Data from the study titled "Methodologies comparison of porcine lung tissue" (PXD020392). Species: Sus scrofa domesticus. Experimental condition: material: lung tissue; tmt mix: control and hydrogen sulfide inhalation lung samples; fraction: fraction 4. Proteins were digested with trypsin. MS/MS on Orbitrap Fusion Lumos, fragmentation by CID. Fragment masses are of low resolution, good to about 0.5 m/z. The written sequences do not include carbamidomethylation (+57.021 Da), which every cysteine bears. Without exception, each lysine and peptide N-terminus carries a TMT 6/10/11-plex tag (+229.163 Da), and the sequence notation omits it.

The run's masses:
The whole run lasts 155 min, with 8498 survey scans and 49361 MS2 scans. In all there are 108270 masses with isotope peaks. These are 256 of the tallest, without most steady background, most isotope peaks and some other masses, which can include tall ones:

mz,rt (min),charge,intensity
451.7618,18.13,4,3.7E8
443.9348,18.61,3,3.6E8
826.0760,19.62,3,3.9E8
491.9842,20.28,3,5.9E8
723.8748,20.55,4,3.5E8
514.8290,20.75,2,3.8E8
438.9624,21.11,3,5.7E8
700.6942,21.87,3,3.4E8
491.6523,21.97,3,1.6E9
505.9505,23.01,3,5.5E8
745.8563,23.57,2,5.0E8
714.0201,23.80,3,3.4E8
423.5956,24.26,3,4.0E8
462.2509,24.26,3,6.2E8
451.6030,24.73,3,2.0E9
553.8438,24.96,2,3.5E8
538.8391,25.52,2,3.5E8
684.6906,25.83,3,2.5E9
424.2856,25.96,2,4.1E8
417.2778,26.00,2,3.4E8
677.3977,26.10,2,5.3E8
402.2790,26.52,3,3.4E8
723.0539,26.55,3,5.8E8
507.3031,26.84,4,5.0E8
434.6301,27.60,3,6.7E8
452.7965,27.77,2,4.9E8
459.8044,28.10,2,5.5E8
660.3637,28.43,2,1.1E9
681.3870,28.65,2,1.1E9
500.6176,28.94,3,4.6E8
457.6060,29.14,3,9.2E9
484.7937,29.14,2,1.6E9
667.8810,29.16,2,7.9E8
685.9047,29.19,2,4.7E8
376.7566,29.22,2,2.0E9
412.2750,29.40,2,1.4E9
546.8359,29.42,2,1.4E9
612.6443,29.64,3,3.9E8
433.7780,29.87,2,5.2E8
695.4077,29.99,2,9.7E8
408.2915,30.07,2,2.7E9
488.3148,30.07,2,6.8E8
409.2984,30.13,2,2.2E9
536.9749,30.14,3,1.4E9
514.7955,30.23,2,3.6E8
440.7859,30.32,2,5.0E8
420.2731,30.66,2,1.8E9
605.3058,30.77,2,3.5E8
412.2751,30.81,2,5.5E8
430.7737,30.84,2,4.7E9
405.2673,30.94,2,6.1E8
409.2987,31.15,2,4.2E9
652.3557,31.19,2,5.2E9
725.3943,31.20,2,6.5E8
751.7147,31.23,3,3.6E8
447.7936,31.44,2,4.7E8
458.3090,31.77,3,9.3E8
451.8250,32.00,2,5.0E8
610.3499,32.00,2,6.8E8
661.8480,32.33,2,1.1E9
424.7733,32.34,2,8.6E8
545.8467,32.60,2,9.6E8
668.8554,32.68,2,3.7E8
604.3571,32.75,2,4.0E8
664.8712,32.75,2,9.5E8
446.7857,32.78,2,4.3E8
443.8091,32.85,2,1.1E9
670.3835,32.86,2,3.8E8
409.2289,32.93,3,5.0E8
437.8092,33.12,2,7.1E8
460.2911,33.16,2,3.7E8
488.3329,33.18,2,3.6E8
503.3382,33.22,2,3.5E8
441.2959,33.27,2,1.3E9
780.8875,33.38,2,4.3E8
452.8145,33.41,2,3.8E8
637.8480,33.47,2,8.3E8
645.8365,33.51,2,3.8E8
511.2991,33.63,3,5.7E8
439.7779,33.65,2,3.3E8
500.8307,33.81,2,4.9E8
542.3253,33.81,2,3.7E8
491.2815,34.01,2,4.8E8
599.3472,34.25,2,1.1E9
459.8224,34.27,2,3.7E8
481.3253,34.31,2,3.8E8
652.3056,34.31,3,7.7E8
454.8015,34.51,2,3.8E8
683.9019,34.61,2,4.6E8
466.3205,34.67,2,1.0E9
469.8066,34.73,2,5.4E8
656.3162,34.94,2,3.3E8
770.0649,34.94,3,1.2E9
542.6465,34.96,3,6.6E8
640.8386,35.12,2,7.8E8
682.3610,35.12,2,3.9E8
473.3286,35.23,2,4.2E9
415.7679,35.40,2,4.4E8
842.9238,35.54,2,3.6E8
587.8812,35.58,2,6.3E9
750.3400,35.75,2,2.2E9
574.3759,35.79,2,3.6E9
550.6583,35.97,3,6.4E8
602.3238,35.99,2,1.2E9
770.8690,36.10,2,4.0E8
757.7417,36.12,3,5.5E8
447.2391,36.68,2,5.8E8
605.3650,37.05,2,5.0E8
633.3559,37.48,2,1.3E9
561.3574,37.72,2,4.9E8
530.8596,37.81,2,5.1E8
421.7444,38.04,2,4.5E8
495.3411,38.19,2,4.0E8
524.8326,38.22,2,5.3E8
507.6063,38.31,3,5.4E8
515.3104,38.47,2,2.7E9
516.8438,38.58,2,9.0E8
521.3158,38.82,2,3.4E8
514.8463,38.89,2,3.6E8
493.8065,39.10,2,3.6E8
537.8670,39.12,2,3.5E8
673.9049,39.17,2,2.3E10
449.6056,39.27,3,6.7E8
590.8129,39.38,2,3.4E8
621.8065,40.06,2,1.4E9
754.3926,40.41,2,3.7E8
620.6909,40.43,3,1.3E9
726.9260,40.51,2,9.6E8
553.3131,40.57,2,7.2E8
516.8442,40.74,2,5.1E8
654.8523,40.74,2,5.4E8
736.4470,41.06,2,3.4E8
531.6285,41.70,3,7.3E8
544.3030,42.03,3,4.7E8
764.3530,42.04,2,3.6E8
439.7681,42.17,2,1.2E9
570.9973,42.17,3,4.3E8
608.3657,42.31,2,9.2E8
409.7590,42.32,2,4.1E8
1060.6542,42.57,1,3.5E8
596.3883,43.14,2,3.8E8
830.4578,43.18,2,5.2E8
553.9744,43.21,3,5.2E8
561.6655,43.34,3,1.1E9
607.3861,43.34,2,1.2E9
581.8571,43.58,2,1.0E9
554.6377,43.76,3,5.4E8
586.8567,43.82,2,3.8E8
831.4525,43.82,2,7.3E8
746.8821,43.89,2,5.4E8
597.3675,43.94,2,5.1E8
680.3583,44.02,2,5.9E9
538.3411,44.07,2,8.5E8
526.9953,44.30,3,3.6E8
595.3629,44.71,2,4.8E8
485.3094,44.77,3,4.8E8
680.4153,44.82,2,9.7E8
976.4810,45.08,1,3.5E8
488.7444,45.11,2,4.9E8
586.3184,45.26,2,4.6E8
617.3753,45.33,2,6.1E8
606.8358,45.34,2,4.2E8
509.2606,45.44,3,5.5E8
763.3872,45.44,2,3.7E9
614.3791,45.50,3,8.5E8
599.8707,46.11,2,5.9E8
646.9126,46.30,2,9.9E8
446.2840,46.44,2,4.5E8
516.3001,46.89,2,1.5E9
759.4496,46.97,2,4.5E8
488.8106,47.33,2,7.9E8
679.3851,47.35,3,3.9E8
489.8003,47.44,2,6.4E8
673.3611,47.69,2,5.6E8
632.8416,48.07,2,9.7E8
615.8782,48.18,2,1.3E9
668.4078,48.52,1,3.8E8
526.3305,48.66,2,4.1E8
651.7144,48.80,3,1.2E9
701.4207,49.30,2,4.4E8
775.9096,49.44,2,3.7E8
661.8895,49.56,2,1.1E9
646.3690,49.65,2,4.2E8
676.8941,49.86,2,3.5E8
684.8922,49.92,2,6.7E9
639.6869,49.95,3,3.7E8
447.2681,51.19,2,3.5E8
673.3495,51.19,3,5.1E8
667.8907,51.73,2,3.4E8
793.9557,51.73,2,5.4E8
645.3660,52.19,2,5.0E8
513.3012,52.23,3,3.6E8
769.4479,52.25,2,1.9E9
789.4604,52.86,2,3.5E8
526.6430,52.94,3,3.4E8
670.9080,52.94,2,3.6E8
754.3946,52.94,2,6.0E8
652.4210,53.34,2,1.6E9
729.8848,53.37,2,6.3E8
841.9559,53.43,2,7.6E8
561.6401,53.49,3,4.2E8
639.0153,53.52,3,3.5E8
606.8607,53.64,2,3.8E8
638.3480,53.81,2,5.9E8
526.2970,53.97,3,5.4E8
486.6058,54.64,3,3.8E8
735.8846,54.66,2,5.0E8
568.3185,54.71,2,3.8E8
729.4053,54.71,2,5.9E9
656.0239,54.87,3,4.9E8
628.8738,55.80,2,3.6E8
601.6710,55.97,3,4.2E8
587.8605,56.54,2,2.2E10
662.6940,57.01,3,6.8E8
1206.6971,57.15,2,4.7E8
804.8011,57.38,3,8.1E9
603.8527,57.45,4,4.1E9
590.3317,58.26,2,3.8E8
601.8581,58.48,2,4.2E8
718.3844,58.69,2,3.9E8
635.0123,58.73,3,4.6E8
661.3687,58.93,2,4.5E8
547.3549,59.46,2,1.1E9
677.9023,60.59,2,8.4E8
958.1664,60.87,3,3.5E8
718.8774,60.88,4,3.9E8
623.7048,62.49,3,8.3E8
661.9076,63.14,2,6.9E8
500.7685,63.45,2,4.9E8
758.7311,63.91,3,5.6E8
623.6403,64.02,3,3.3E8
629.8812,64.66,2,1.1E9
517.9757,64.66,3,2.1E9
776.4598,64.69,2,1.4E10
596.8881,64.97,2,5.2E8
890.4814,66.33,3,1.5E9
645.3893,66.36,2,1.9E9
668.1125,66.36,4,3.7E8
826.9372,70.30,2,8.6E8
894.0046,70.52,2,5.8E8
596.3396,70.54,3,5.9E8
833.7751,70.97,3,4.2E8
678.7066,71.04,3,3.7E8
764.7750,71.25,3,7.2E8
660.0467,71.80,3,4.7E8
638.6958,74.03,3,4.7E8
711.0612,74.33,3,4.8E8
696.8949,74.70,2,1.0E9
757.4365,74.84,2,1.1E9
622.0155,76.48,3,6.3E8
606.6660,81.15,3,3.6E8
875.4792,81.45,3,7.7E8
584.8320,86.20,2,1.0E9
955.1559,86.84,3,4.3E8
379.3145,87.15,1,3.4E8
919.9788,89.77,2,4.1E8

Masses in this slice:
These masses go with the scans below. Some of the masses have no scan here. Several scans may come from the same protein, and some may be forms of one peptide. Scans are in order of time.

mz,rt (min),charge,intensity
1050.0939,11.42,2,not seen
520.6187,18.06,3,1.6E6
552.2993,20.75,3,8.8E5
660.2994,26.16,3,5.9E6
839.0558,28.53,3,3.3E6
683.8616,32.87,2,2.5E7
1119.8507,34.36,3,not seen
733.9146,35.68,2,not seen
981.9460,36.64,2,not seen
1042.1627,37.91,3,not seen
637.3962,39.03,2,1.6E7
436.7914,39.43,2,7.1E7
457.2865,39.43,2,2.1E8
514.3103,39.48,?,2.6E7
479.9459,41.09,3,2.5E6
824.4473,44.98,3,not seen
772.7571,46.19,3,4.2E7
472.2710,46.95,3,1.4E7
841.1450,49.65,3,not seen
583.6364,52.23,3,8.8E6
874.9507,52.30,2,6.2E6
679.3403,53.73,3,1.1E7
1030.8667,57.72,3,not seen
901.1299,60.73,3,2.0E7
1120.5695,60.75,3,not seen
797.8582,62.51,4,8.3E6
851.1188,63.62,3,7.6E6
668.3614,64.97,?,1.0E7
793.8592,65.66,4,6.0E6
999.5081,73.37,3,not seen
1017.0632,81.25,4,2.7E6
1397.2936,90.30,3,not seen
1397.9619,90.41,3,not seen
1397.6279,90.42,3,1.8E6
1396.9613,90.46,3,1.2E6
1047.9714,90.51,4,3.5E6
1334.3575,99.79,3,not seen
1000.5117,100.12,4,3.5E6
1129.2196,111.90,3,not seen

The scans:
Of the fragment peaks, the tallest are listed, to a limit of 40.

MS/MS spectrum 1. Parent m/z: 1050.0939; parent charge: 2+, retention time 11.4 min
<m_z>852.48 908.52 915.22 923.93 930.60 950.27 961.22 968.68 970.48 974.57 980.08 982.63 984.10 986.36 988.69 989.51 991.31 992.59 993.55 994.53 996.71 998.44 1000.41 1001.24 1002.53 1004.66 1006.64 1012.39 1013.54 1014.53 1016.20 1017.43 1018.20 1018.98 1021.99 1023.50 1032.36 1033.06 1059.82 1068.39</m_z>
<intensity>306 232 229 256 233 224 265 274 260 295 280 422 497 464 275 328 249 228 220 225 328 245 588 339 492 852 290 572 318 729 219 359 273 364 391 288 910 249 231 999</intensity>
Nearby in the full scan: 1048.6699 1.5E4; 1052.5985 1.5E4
Assigned peaks: no assignments
Call: none found

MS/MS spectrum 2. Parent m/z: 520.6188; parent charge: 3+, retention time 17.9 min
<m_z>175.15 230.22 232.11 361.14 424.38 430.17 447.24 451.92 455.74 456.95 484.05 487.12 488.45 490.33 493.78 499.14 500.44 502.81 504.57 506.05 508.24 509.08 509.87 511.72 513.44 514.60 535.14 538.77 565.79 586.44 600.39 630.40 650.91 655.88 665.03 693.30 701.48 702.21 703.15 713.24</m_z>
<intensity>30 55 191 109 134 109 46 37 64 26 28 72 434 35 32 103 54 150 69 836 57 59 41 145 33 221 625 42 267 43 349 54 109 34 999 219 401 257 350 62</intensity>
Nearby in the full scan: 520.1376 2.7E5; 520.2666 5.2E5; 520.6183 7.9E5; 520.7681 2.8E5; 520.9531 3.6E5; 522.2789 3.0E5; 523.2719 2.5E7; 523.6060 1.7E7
Assigned peaks: 175.15 y1 | 232.11 y2 | 361.14 y3 | 424.38 y5^2 | 488.45 y6^2 | 565.79 y8^2 | 630.40 y9^2 | 430.17 b2 | 487.12 b3 | 713.24 b5 | 600.39 b7^2 | 665.03 b8^2 | 693.30 b9^2 | 514.60 precursor-H2O^3
Call: AEGPEKEEGR 0.99

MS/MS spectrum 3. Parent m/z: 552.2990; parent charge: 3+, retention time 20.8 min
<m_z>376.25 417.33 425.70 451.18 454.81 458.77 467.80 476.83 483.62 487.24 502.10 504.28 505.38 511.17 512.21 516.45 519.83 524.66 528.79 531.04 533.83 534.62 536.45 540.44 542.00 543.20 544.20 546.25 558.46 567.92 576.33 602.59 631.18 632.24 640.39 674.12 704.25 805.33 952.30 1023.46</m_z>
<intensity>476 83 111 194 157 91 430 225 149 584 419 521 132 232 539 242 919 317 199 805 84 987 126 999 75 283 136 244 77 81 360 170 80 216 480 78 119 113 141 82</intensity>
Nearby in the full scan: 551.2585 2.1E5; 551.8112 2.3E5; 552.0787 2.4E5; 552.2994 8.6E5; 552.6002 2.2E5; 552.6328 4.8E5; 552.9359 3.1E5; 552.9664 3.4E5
Assigned peaks: 376.25 y1 | 504.28 y2 | 632.24 y3 | 425.70 y5^2 | 519.83 y7^2 | 704.25 b5 | 805.33 b6 | 952.30 b7 | 1023.46 b8 | 512.21 b8^2 | 576.33 b9^2 | 640.39 b10^2 | 631.18 b10-H2O^2 | 502.10 a3 | 546.25 precursor-H2O^3 | 505.38 y2+i
Call: SVNSSTM(ox)AQQK 0.99

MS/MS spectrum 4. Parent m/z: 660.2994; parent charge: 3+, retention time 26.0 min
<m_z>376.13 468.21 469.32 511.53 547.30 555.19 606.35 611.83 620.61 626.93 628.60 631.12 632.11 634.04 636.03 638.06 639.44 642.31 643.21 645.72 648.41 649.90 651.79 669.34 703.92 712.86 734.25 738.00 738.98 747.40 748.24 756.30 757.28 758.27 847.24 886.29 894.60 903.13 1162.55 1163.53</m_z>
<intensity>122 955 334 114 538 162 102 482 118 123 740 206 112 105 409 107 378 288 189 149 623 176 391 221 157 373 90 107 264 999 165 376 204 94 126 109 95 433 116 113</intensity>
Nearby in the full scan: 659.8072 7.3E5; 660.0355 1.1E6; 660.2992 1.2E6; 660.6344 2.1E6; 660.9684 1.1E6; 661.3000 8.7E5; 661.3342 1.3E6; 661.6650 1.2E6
Assigned peaks: 468.21 y4 | 555.19 y5 | 642.31 y6 | 757.28 y7 | 886.29 y8 | 738.98 y13^2 | 631.12 b4 | 547.30 b8^2 | 611.83 b9^2 | 669.34 b10^2 | 712.86 b11^2 | 756.30 b12^2 | 903.13 b15^2 | 703.92 b11-H2O^2 | 747.40 b12-H2O^2 | 469.32 y4+i | 632.11 b4+i | 758.27 y7+i
Call: DASQM(ox)EDAEDSSPPVR 0.90

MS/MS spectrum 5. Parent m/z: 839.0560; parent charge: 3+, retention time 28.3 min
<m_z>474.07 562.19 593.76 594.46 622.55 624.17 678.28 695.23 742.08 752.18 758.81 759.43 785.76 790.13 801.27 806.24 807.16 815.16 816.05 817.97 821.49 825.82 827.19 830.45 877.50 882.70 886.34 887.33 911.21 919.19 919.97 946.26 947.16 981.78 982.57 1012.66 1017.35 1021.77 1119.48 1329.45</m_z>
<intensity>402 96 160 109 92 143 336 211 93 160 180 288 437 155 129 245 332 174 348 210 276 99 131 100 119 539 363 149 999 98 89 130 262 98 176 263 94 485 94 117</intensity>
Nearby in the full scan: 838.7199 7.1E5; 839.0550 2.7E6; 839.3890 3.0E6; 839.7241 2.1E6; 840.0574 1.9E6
Assigned peaks: 474.07 y4 | 678.28 y6 | 806.24 y7 | 593.76 y11^2 | 622.55 y12^2 | 758.81 y15^2 | 815.16 y16^2 | 886.34 b8 | 1329.45 b13 | 1021.77 b20^2 | 1012.66 b20-H2O^2 | 919.19 y8 or b18^2 | 887.33 b8+i
Call: GSP(ox)GPSGTP(ox)GDTGPP(ox)GLQGM(ox)P(ox)GER 0.30

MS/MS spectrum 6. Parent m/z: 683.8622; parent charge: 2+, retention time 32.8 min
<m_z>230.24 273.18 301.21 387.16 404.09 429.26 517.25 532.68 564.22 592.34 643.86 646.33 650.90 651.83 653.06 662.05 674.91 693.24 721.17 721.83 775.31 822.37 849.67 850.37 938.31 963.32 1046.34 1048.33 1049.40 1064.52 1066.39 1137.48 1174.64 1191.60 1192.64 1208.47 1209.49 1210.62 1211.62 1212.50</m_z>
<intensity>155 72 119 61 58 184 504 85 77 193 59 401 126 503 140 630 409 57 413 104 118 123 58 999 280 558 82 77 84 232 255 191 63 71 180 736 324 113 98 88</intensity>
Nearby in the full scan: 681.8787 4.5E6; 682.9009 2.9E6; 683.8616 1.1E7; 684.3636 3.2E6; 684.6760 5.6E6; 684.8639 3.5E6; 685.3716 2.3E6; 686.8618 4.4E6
Assigned peaks: 404.09 y3 | 517.25 y4 | 646.33 y5 | 775.31 y6 | 938.31 y7 | 1066.39 y8 | 301.21 b1 | 429.26 b2 | 592.34 b3 | 721.17 b4 | 850.37 b5 | 963.32 b6 | 1064.52 b7 | 1192.64 b8 | 387.16 y3-NH3 | 1048.33 y8-H2O | 1049.40 y8-NH3 | 1046.34 b7-H2O | 1174.64 b8-H2O | 273.18 a1 | 564.22 a3 | 693.24 a4 | 822.37 a5 | 674.91 precursor-H2O^2
Call: AQYEEITQR 0.99

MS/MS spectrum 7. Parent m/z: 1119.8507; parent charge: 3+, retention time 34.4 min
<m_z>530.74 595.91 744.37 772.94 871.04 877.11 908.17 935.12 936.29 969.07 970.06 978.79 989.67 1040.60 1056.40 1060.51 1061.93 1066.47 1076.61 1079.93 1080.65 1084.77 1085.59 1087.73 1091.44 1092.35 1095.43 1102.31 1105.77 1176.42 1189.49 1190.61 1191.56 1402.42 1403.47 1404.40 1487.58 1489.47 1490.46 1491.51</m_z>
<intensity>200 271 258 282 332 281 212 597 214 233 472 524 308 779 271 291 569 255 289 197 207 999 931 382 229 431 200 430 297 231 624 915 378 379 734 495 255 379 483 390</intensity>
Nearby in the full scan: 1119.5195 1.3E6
Assigned peaks: no assignments
Call: no reliable match

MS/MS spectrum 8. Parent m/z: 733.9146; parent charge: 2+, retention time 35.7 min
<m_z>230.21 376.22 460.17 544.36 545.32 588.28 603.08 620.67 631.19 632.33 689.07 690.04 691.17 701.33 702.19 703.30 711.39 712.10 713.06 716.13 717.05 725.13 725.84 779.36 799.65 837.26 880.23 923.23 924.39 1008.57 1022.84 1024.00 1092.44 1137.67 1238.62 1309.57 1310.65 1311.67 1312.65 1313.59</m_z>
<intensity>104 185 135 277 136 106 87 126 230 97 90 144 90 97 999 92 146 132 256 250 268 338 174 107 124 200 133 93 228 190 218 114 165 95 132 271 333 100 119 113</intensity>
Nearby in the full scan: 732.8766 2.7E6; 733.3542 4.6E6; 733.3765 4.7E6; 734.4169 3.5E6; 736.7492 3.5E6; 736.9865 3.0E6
Assigned peaks: 376.22 y1 | 544.36 y3 | 631.19 y4 | 460.17 b2 | 588.28 b3 | 923.23 b6 | 725.13 precursor-H2O^2 | 632.33 y4+i
Call: TEQTFSPAK 0.90

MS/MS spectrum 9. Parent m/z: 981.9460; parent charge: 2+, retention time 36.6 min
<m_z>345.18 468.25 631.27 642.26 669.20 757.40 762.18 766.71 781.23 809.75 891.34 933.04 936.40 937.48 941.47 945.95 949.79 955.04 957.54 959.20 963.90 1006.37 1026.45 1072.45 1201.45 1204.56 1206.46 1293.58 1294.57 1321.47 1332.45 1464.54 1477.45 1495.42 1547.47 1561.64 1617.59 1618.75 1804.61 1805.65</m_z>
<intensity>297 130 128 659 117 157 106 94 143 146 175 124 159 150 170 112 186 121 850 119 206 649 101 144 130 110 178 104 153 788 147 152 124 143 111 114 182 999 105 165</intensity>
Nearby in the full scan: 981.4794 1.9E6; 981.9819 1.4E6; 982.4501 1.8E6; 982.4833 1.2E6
Relative to scan 4, this peptide measures about 16.00 Da lighter. Shared peaks include scan 4's b4, y4, y6 and y7.
Assigned peaks: 468.25 y4 | 642.26 y6 | 757.40 y7 | 957.54 y9 | 1072.45 y10 | 1201.45 y11 | 1332.45 y12 | 1547.47 y14 | 1618.75 y15 | 809.75 y15^2 | 345.18 b1 | 631.27 b4 | 762.18 b5 | 891.34 b6 | 1006.37 b7 | 1206.46 b9 | 1321.47 b10 | 1495.42 b12 | 1477.45 b12-H2O
Call: DASQMEDAEDSSPPVR 0.99

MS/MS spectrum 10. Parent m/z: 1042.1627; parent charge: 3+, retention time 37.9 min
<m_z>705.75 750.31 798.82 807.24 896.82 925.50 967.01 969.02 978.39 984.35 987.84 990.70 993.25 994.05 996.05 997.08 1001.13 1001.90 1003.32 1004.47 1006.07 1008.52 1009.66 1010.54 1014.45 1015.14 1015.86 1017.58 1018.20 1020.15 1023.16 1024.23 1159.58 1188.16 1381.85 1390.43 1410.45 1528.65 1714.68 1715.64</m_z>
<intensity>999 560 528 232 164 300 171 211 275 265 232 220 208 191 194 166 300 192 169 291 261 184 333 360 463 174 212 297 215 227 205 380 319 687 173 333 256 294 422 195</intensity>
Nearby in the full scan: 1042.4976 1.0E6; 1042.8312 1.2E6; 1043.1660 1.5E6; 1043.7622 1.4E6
Assigned peaks: 1014.45 y11 | 1410.45 y15 | 705.75 y15^2 | 798.82 y17^2 | 896.82 y19^2 | 925.50 y20^2 | 1159.58 y25^2 | 1188.16 y26^2 | 750.31 b6 | 807.24 b7 | 1528.65 b15 | 1714.68 b17 | 1390.43 b29^2 | 1017.58 b9 or y22-NH3^2 | 1715.64 b17+i
Call: GP(ox)PGPVGPP(ox)GSNGPVGEP(ox)GPEGPAGNDGTP(ox)GR 0.20 / GPP(ox)GPVGP(ox)PGSNGPVGEP(ox)GPEGPAGNDGTP(ox)GR 0.20
The fragments leave the site open.

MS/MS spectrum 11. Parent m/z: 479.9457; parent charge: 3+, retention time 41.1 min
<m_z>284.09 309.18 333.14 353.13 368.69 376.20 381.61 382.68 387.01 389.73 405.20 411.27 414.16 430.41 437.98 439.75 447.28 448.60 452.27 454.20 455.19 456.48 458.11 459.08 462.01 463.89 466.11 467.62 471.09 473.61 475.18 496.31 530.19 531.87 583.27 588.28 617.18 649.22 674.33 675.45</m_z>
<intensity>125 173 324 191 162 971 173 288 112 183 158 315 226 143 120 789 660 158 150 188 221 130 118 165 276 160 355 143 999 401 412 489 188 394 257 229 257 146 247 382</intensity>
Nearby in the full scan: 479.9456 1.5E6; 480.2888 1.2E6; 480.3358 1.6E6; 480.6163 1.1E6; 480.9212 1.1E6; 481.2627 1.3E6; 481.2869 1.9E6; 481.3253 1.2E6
Assigned peaks: 376.20 y1 | 447.28 y2 | 674.33 y5 | 454.20 b2 | 617.18 b3 | 382.68 b4^2 | 439.75 b6^2 | 496.31 b7^2 | 531.87 b8^2 | 309.18 y4^2 or b3^2 | 411.27 b5^2 or y6^2
Call: SHYFGGLAK 0.99

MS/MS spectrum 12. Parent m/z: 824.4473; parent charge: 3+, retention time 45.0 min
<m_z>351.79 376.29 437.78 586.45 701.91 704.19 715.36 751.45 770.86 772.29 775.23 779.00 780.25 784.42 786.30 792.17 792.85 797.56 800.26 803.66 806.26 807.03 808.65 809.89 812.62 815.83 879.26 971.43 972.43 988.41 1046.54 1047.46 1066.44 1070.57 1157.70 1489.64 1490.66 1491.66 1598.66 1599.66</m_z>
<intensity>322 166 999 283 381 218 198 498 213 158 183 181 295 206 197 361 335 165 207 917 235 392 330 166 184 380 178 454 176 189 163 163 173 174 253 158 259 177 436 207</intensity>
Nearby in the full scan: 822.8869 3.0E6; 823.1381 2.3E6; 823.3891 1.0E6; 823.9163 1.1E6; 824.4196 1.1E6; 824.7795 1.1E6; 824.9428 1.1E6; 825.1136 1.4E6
Assigned peaks: no assignments
Call: no peptide assigned

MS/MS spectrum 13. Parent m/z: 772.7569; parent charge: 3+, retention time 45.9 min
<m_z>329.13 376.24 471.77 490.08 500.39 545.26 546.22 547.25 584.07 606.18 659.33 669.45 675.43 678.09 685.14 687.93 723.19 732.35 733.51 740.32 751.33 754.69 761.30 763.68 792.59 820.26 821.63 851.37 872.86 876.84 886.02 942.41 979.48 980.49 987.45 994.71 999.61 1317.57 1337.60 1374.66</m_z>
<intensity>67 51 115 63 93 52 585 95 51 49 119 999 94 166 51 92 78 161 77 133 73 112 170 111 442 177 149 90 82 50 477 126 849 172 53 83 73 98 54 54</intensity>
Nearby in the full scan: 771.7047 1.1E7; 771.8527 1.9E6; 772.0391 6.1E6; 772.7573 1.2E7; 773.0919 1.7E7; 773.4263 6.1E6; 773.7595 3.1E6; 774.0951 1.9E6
Assigned peaks: 376.24 y1 | 546.22 y3 | 675.43 y4 | 732.35 y5 | 942.41 y7 | 471.77 y7^2 | 999.61 y8 | 500.39 y8^2 | 584.07 y10^2 | 1337.60 y12 | 669.45 y12^2 | 994.71 y20^2 | 329.13 b1 | 851.37 b7 | 979.48 b9 | 1317.57 b13 | 659.33 b13^2 | 1374.66 b14 | 687.93 b14^2 | 792.59 b16^2 | 821.63 b17^2 | 886.02 b18^2 | 876.84 b18-H2O^2 | 547.25 y3+i | 980.49 b9+i
Call: VGPP(ox)GPTGAP(ox)GPAGPLGEP(ox)GK 0.60

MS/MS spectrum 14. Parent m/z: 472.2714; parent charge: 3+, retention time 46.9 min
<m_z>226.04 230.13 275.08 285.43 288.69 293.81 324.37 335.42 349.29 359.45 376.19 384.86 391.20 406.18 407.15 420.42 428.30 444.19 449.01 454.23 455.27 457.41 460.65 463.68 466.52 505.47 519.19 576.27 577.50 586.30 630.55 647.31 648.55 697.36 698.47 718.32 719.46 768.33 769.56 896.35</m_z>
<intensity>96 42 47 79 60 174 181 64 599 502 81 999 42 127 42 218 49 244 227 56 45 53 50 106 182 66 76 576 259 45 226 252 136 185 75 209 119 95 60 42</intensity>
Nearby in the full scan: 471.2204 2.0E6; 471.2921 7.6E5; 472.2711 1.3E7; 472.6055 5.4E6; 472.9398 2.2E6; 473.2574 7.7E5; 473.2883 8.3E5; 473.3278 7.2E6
Assigned peaks: 406.18 y3 | 519.19 y4 | 576.27 y5 | 288.69 y5^2 | 647.31 y6 | 324.37 y6^2 | 718.32 y7 | 359.45 y7^2 | 697.36 b4 | 349.29 b4^2 | 768.33 b5 | 384.86 b5^2 | 420.42 b6^2 | 896.35 b7 | 449.01 b7^2 | 505.47 b8^2 | 630.55 b10^2 | 275.08 y2-H2O | 454.23 b2-H2O | 444.19 a2 | 376.19 b5-H2O^2 or b5-NH3^2 | 466.52 precursor-H2O^3 | 407.15 y3+i | 698.47 b4+i | 719.46 y7+i
Call: ELPQAAGLLHH 0.99

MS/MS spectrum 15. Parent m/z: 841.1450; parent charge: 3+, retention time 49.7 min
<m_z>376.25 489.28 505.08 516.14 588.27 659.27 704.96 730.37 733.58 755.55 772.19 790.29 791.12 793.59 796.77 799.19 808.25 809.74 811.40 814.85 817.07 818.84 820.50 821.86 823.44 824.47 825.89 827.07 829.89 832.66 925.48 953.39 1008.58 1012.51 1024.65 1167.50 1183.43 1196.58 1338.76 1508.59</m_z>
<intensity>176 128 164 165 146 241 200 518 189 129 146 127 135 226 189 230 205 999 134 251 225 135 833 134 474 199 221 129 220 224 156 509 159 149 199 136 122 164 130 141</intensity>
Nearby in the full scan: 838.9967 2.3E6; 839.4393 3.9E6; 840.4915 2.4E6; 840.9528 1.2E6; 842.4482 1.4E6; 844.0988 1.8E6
Assigned peaks: 376.25 y1 | 489.28 y2 | 925.48 y6 | 1012.51 y7 | 1008.58 b5 | 505.08 b5^2 | 704.96 b9^2 | 755.55 b10^2 | 799.19 b11^2
Call: KPNPLANTNTSGYSELK 0.90

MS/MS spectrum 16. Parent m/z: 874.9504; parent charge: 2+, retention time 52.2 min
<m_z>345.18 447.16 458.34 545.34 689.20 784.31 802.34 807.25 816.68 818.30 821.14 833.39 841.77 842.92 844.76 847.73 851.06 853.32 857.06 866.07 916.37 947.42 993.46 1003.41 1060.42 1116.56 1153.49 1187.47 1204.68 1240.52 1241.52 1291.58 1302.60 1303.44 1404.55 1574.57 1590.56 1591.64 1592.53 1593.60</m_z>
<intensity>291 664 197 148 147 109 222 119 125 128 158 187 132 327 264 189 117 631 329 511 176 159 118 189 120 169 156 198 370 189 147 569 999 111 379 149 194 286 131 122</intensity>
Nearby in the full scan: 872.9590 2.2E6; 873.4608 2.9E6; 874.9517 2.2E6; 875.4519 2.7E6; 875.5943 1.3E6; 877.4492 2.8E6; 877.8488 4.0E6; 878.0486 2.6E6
Assigned peaks: 447.16 y4 | 833.39 y8 | 947.42 y9 | 1060.42 y10 | 1204.68 y12 | 1291.58 y13 | 1404.55 y14 | 345.18 b1 | 458.34 b2 | 545.34 b3 | 689.20 b5 | 802.34 b6 | 916.37 b7 | 1003.41 b8 | 1116.56 b9 | 1302.60 b11 | 784.31 b6-H2O | 1187.47 y12-NH3 or b10 | 866.07 precursor-H2O^2 | 1303.44 b11+i
Call: DISGSLNSLADSNAR 0.99

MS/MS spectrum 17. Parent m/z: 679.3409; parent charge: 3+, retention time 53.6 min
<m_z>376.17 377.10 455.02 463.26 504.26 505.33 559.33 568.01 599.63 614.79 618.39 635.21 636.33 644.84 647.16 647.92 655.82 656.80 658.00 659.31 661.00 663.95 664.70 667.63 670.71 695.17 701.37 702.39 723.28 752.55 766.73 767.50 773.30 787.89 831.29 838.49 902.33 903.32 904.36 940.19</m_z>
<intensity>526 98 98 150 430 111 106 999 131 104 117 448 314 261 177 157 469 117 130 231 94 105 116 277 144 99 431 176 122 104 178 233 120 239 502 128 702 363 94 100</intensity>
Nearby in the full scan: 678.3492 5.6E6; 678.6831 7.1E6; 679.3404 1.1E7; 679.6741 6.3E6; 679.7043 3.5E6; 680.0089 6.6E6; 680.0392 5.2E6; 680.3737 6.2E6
Assigned peaks: 376.17 y1 | 504.26 y2 | 635.21 y3 | 568.01 y7^2 | 773.30 b5 | 902.33 b6 | 644.84 b9^2 | 701.37 b10^2 | 766.73 b11^2 | 831.29 b12^2 | 377.10 y1+i | 505.33 y2+i | 903.32 b6+i
Call: AEEDVEPECIMQK 0.99

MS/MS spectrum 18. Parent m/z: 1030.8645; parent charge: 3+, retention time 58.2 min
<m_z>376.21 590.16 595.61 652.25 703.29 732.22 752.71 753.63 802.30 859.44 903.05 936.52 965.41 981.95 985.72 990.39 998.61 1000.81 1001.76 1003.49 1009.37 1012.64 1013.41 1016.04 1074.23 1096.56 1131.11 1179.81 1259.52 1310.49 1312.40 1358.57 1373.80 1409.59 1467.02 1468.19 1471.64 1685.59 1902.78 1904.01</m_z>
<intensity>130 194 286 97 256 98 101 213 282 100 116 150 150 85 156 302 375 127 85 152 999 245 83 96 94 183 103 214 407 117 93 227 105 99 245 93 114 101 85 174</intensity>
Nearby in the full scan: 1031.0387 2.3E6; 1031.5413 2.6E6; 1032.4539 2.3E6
Assigned peaks: 376.21 y1 | 732.22 y4 | 595.61 y8^2 | 752.71 y11^2 | 1259.52 y20^2 | 1373.80 y10-H2O
Call: DVQEELTLQSPDLSDGREDEQVK as its M+2 isotope 0.35

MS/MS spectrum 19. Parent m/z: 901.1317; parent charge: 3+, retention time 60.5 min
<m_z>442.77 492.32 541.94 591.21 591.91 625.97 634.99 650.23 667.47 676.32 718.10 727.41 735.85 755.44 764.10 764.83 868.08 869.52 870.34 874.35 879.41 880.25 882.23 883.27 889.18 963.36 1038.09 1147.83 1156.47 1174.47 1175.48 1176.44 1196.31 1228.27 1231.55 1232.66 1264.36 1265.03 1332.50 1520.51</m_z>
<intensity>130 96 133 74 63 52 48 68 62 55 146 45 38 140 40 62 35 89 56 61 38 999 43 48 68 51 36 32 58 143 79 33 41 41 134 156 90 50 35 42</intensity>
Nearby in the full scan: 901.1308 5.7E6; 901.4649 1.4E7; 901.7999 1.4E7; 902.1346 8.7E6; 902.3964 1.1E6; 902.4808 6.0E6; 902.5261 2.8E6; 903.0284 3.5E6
Assigned peaks: 963.36 y8 | 1174.47 y10 | 1231.55 y11 | 1332.50 y12 | 1520.51 y14 | 650.23 b3 | 442.77 b5^2 | 492.32 b6^2 | 541.94 b7^2 | 591.21 b8^2 | 634.99 b9^2 | 735.85 b11^2 | 869.52 b14^2 | 1264.36 b21^2 | 755.44 b12-H2O^2 | 1175.48 y10+i
Call: EYQPHVVVSTTGPNPFNTLTDR 0.99

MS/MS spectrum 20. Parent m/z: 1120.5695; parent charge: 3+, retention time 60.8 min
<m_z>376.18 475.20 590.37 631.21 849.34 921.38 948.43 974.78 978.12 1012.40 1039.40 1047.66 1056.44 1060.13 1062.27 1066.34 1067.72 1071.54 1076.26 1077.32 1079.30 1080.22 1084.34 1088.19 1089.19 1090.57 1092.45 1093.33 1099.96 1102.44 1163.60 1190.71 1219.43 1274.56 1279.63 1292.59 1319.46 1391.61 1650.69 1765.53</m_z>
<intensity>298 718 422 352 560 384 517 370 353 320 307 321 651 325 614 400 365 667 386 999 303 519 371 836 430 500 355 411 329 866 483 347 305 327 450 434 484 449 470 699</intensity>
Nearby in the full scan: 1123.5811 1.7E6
Assigned peaks: 1219.43 y13 | 1090.57 y23^2 | 376.18 b2^2 | 1279.63 b7 | 978.12 b14^2 | 1071.54 b16^2
Call: KYSDVEVPASVTGYSVASDGDSGTGSPLR 0.50

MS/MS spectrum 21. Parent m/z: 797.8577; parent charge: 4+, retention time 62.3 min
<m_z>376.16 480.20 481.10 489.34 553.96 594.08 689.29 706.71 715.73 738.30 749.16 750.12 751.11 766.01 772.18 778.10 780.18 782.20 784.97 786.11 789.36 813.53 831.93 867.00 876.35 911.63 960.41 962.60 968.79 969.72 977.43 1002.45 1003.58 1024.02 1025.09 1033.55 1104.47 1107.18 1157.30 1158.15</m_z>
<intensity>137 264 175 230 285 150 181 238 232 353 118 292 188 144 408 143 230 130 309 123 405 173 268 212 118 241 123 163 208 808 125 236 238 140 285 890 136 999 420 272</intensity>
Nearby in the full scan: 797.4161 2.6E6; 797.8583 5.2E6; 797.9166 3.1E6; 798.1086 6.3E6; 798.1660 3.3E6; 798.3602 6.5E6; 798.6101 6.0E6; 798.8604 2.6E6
Assigned peaks: 813.53 y6 | 706.71 y12^2 | 750.12 y13^2 | 911.63 y15^2 | 968.79 y16^2 | 689.29 y17^3 | 738.30 y18^3 | 1157.30 y19^2 | 876.35 b5 | 977.43 b6
Call: EM(ox)QNQTFQDCYSGGFLSHWDHLSR 0.90

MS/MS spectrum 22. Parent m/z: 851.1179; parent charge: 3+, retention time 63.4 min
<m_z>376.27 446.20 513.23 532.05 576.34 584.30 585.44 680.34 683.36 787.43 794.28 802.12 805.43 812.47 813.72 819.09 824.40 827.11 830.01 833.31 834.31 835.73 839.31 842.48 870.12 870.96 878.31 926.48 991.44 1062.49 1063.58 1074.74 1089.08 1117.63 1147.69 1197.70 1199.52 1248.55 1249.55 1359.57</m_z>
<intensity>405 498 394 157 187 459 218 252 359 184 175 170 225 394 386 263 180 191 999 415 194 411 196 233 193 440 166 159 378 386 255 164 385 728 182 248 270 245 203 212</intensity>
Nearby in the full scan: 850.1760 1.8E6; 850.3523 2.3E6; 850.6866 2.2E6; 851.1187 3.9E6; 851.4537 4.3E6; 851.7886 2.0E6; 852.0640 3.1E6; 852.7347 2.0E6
Assigned peaks: 376.27 y1 | 513.23 y2 | 584.30 y3 | 683.36 y4 | 812.47 y5 | 446.20 b2 | 680.34 b4 | 878.31 b6 | 991.44 b7 | 1062.49 b8 | 1248.55 b10 | 813.72 b13^2 | 585.44 y3+i | 1063.58 b8+i | 1249.55 b10+i
Call: TDFSPTLAGEYTNLEVAHK 0.99

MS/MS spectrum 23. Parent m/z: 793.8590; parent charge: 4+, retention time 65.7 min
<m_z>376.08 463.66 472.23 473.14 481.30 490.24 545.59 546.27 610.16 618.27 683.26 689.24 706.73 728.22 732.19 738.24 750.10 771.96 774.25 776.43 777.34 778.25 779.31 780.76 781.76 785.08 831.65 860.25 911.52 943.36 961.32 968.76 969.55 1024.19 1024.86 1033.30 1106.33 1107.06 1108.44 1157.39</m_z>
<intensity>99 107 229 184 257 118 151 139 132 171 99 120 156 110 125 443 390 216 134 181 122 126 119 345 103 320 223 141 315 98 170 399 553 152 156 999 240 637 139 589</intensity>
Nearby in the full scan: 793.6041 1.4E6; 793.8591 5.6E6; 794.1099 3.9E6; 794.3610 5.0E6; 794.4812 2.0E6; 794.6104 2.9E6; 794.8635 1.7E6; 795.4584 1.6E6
Compared with scan 21, this peptide measures about 15.99 Da lighter. The peaks in common include scan 21's y12^2, y13^2, y15^2, y16^2, y17^3, y18^3 and y19^2. Moved by the same mass: that scan's b5 to 860.25, b6 to 961.32.
Assigned peaks: 706.73 y12^2 | 750.10 y13^2 | 831.65 y14^2 | 911.52 y15^2 | 968.76 y16^2 | 1033.30 y17^2 | 689.24 y17^3 | 1106.33 y18^2 | 738.24 y18^3 | 1157.39 y19^2 | 771.96 y19^3 | 490.24 b2 | 618.27 b3 | 732.19 b4 | 860.25 b5 | 961.32 b6 | 481.30 b6^2 | 1108.44 b7 | 610.16 y5-NH3 | 472.23 b2-H2O | 943.36 b6-H2O
Call: EMQNQTFQDCYSGGFLSHWDHLSR 0.90

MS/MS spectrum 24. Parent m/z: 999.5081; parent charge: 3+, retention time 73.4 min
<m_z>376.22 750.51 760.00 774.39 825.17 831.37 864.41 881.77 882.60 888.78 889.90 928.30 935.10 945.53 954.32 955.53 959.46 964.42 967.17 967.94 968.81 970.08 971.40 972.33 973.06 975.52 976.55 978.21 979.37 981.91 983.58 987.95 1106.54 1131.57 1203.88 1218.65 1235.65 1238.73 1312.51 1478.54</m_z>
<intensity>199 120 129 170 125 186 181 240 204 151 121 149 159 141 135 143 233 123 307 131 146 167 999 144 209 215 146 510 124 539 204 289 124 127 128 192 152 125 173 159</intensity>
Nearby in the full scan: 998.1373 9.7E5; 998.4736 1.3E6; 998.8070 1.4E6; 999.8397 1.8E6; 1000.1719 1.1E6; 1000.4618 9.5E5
Assigned peaks: 376.22 y1 | 864.41 y6 | 760.00 y12^2 | 975.52 b7 | 1218.65 b10 | 1203.88 b21^2 | 976.55 b7+i
Call: ILGEGEFGSVMEGNLNQQDGTSQK 0.60

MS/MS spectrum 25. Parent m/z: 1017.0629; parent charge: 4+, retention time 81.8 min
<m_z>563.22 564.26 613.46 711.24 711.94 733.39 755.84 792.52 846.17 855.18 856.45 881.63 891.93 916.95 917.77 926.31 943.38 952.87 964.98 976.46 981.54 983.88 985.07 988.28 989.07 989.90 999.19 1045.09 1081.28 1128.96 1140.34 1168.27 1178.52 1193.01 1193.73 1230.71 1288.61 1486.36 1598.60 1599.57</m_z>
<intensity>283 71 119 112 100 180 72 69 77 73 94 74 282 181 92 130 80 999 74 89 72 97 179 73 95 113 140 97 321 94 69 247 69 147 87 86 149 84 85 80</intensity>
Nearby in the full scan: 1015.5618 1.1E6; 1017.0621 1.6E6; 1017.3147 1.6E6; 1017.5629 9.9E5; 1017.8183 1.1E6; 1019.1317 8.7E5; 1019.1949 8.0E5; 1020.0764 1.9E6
Assigned peaks: 563.22 y5 | 989.07 y19^2 | 1081.28 y21^2 | 613.46 b9^2 | 711.94 b11^2 | 846.17 b14^2 | 881.63 b15^2 | 916.95 b16^2 | 952.87 b17^2 | 1045.09 b19^2 | 1128.96 b21^2 | 1193.01 b23^2 | 1178.52 y24-H2O^2 | 564.26 y5+i
Call: KPAAGLSAAPVPTAAAAPSPAGAPLLDFGNDFVPPPPR as its M+1 isotope 0.85

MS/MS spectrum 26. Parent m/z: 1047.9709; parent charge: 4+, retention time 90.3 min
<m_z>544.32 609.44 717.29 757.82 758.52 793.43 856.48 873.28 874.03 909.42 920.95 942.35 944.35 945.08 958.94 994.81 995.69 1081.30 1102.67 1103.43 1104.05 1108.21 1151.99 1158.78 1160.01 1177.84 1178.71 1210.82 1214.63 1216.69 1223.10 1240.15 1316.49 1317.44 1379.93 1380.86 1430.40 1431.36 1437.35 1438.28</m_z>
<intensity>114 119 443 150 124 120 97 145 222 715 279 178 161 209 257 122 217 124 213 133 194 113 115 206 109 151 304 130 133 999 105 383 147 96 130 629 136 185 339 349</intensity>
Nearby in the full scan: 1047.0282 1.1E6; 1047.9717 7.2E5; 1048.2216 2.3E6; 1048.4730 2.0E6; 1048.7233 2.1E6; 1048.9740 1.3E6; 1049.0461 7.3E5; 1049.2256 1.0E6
Assigned peaks: 757.82 y14^2 | 793.43 y15^2 | 873.28 y16^2 | 944.35 y18^2 | 994.81 y19^2 | 1379.93 y26^2 | 1437.35 y27^2 | 717.29 b4 | 942.35 b7 | 1316.49 b10 | 856.48 b14^2 | 1151.99 b19^2 | 609.44 y11^2 or b9^2 | 1430.40 b25^2 or b11 | 1317.44 b10+i
Call: EDQDPGACDVNPLACLSETAACAPSLPAFSHGGFFHN 0.90

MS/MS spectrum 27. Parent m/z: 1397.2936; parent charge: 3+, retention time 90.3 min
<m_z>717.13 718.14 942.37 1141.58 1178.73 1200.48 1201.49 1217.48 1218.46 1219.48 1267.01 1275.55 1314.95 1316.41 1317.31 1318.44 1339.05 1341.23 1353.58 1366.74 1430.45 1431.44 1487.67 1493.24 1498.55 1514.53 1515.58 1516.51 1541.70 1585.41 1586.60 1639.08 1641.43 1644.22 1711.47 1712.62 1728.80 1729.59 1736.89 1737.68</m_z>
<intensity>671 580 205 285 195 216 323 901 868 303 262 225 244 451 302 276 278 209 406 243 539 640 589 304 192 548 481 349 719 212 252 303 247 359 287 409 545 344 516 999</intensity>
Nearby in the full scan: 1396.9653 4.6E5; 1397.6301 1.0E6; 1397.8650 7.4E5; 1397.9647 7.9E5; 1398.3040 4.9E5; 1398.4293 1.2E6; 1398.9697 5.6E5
Assigned peaks: 1217.48 y11 | 1514.53 y14 | 1585.41 y15 | 1275.55 y24^2 | 1736.89 y33^2 | 717.13 b4 | 942.37 b7 | 1316.41 b10 | 1430.45 b11 | 1711.47 b14 | 1644.22 b29^2 | 1200.48 y11-NH3 or b9-NH3 | 1218.46 y11+i | 1317.31 b10+i | 1515.58 y14+i | 1586.60 y15+i
Call: EDQDPGACDVNPLACLSETAACAPSLPAFSHGGFFHN as its M+1 isotope 0.45 / EDQDPGACDVNPLACLSETAACAPSLPAFSHGGFFHN(deam) 0.35

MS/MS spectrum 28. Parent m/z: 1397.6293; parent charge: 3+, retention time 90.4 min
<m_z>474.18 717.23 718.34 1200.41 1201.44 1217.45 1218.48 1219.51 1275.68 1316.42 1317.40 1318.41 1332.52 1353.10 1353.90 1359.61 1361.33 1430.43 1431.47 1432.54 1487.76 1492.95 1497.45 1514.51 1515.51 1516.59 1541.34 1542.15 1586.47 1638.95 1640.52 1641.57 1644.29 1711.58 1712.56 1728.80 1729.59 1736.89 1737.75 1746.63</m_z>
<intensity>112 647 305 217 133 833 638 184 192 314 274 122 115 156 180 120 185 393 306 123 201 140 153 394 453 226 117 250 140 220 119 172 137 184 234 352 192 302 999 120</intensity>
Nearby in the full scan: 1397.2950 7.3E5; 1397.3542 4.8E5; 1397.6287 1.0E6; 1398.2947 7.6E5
Assigned peaks: 1217.45 y11 | 1514.51 y14 | 1736.89 y33^2 | 474.18 b2 | 717.23 b4 | 1316.42 b10 | 1640.52 b13 | 1711.58 b14 | 1644.29 b29^2 | 1353.10 b36^3 | 1497.45 y14-NH3 | 1200.41 y11-NH3 or b9-NH3 | 1430.43 b11 or b25^2 | 718.34 b4+i | 1218.48 y11+i | 1317.40 b10+i | 1515.51 y14+i | 1712.56 b14+i
Call: EDQDPGACDVNPLACLSETAACAPSLPAFSHGGFFHN as its M+2 isotope 0.55

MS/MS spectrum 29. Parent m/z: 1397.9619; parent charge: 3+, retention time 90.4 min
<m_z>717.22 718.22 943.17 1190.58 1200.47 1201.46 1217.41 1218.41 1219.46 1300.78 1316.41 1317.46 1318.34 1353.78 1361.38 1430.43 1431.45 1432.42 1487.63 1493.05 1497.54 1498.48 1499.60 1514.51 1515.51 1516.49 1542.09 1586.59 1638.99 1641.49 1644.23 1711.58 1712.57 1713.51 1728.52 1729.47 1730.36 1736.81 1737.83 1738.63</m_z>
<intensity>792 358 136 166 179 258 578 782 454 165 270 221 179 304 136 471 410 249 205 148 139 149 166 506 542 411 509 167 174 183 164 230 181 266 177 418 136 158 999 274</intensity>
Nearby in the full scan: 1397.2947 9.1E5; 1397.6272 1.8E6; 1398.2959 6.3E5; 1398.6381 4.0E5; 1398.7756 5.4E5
Assigned peaks: 1514.51 y14 | 1736.81 y33^2 | 717.22 b4 | 1316.41 b10 | 1430.43 b11 | 1711.58 b14 | 1644.23 b29^2 | 1497.54 y14-NH3 | 1499.60 a12 | 1200.47 y11-NH3 or b9-NH3 | 1217.41 y11 or b9 | 718.22 b4+i | 1317.46 b10+i | 1431.45 b11+i | 1498.48 y14-NH3+i | 1515.51 y14+i | 1712.57 b14+i
Call: EDQDPGACDVNPLACLSETAACAPSLPAFSHGGFFHN as its M+3 isotope 0.55

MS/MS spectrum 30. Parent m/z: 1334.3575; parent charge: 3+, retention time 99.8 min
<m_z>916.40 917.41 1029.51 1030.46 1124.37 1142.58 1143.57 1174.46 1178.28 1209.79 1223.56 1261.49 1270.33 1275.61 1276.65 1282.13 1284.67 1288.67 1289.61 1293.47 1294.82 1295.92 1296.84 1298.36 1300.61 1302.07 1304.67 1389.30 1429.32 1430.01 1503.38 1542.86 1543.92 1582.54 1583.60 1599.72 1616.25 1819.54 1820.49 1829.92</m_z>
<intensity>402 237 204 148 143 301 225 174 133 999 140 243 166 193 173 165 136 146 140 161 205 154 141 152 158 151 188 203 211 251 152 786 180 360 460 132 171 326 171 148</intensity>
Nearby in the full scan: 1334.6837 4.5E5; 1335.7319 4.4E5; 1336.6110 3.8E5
Assigned peaks: 1124.37 y9 | 1223.56 y10 | 1582.54 y13 | 1542.86 y27^2 | 916.40 b6 | 1029.51 b7 | 1142.58 b8 | 1209.79 b20^2 | 1389.30 b23^2 | 1503.38 b25^2 | 1819.54 b30^2 | 1430.01 y25^2 or b24-H2O^2 | 917.41 b6+i | 1030.46 b7+i | 1143.57 b8+i
Call: LSELEDLLPSRPEVPN(deam)IIGDTEEVELQEFDSTR as its M+1 isotope 0.75 / LSELEDLLPSRPEVPNIIGDTEEVELQEFDSTR as its M+2 isotope 0.10
The 1 Da shift has two readings: isotope or deamidation.

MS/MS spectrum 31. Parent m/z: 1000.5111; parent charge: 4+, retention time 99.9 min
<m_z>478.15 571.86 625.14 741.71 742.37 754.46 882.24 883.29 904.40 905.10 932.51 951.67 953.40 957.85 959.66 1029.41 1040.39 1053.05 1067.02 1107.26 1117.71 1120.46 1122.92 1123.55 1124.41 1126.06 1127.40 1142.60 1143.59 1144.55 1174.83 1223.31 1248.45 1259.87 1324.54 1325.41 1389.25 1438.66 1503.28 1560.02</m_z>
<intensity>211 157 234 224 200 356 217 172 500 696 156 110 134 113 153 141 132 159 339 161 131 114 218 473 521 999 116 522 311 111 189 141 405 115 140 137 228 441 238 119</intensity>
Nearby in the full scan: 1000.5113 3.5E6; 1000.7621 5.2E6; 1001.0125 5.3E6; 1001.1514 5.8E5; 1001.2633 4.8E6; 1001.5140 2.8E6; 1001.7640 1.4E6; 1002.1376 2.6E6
Assigned peaks: 478.15 y4 | 625.14 y5 | 754.46 y6 | 882.24 y7 | 1124.41 y9 | 1223.31 y10 | 1029.41 b7 | 1142.60 b8 | 571.86 b8^2 | 742.37 b11^2 | 904.40 b14^2 | 1123.55 b18^2 | 1259.87 b21^2 | 1324.54 b22^2 | 1438.66 b24^2 | 1503.28 b25^2 | 953.40 y25^3 or b15^2 | 1067.02 y28^3 or b17^2 | 1143.59 b8+i
Call: LSELEDLLPSRPEVPNIIGDTEEVELQEFDSTR 0.99

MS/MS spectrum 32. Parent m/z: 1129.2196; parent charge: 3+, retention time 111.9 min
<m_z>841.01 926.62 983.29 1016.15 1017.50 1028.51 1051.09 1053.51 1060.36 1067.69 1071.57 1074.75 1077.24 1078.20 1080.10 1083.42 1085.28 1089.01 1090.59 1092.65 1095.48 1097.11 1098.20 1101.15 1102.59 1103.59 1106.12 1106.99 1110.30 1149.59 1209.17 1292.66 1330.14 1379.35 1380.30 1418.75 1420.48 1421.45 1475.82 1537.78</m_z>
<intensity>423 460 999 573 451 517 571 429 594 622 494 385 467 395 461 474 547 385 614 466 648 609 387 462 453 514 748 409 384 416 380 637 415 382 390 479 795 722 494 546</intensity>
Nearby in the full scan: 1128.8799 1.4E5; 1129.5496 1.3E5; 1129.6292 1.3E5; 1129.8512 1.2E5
Assigned peaks: 1149.59 y11 | 1420.48 y14 | 1103.59 y23^2 | 1292.66 b9 | 1537.78 b12 | 926.62 b16^2 | 983.29 b17^2 | 1418.75 b26^2 | 1421.45 y14+i
Call: NTESLFEELSSAGSGLIGDVDEGADLLGM(ox)GR as its M+1 isotope 0.60

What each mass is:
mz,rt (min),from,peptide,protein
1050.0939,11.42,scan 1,not assigned,-
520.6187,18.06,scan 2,AEGPEKEEGR,Leucine-rich repeat-containing protein 47 (A0A8D1ZCI9)
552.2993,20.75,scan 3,SVNSSTM(ox)AQQK,Septin (A0A480VER8)
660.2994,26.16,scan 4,DASQM(ox)EDAEDSSPPVR,LRRFIP1
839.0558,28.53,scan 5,GSP(ox)GPSGTP(ox)GDTGPP(ox)GLQGM(ox)P(ox)GER (only a guess),"COL5A2, if the peptide is right"
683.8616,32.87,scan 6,AQYEEITQR,KRT8 (or a close relative)
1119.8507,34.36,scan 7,not assigned,-
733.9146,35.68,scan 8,TEQTFSPAK,ADD1
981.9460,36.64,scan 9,DASQMEDAEDSSPPVR,LRRFIP1
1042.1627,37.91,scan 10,GP(ox)PGPVGPP(ox)GSNGPVGEP(ox)GPEGPAGNDGTP(ox)GR (only a guess),"COL5A2, if the peptide is right"
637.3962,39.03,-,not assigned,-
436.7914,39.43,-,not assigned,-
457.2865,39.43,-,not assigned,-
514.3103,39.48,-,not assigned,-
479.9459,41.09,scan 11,SHYFGGLAK,a variant or close relative of Amine oxidase (A0A480YBM4)
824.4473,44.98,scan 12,not assigned,-
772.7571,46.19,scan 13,VGPP(ox)GPTGAP(ox)GPAGPLGEP(ox)GK (uncertain),"COL5A2, if the peptide is right"
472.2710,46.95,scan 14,ELPQAAGLLHH,Amine oxidase (A0A480YBM4)
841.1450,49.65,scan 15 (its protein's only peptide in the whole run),KPNPLANTNTSGYSELK,TRIP12 (rests on one peptide)
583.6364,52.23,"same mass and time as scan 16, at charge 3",DISGSLNSLADSNAR,Metastasis-associated protein MTA2 isoform X1 (A0A480EL16)
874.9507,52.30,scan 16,DISGSLNSLADSNAR,Metastasis-associated protein MTA2 isoform X1 (A0A480EL16)
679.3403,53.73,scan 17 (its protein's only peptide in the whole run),AEEDVEPECIMQK,Drebrin-like protein (A0A8D0QNV0) (rests on one peptide)
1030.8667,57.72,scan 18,DVQEELTLQSPDLSDGREDEQVK as its M+2 isotope (only a guess),"LRRFIP1, if the peptide is right"
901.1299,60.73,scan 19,EYQPHVVVSTTGPNPFNTLTDR,ADD1
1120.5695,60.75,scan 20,KYSDVEVPASVTGYSVASDGDSGTGSPLR (uncertain),"ADD1, if the peptide is right"
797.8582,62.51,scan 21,EM(ox)QNQTFQDCYSGGFLSHWDHLSR,"Enoyl-CoA hydratase, mitochondrial (A0A8D0VUG3)"
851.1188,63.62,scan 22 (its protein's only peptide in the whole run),TDFSPTLAGEYTNLEVAHK,RTN4 (rests on one peptide)
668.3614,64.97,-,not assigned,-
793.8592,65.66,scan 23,EMQNQTFQDCYSGGFLSHWDHLSR,"Enoyl-CoA hydratase, mitochondrial (A0A8D0VUG3)"
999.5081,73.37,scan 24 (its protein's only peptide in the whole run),ILGEGEFGSVMEGNLNQQDGTSQK (uncertain),"MERTK, if the peptide is right (rests on one peptide)"
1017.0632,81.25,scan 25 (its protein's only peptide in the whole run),KPAAGLSAAPVPTAAAAPSPAGAPLLDFGNDFVPPPPR as its M+1 isotope,RTN4 (rests on one peptide)
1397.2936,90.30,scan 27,EDQDPGACDVNPLACLSETAACAPSLPAFSHGGFFHN as its M+1 isotope (modification uncertain),Amine oxidase (A0A480YBM4)
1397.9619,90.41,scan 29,EDQDPGACDVNPLACLSETAACAPSLPAFSHGGFFHN as its M+3 isotope (uncertain),"Amine oxidase (A0A480YBM4), if the peptide is right"
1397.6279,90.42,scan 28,EDQDPGACDVNPLACLSETAACAPSLPAFSHGGFFHN as its M+2 isotope (uncertain),"Amine oxidase (A0A480YBM4), if the peptide is right"
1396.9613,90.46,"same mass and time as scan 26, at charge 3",EDQDPGACDVNPLACLSETAACAPSLPAFSHGGFFHN,Amine oxidase (A0A480YBM4)
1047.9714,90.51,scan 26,EDQDPGACDVNPLACLSETAACAPSLPAFSHGGFFHN,Amine oxidase (A0A480YBM4)
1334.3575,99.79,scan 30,LSELEDLLPSRPEVPN(deam)IIGDTEEVELQEFDSTR as its M+1 isotope (uncertain),DNAJA2
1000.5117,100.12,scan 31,LSELEDLLPSRPEVPNIIGDTEEVELQEFDSTR,DNAJA2
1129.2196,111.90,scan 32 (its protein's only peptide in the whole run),NTESLFEELSSAGSGLIGDVDEGADLLGM(ox)GR as its M+1 isotope (uncertain),"SPAG9, if the peptide is right (rests on one peptide)"

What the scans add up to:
- Scans 8 and 19: 2 peptides of Alpha-adducin (ADD1, A0A4X1SWJ4). These scans cover residues 552-560 and 580-601 of its 775 residues. Scan 20 may belong here too.
- Scans 11, 14, 26 and 27: 3 peptides of Amine oxidase (A0A480YBM4) or of its close relatives. Scans 28 and 29 may belong here too.
- Scans 22 and 25: 2 peptides of Reticulon (RTN4, A0A8D1UIZ3). These scans cover residues 60-97 and 886-904 of its 1199 residues.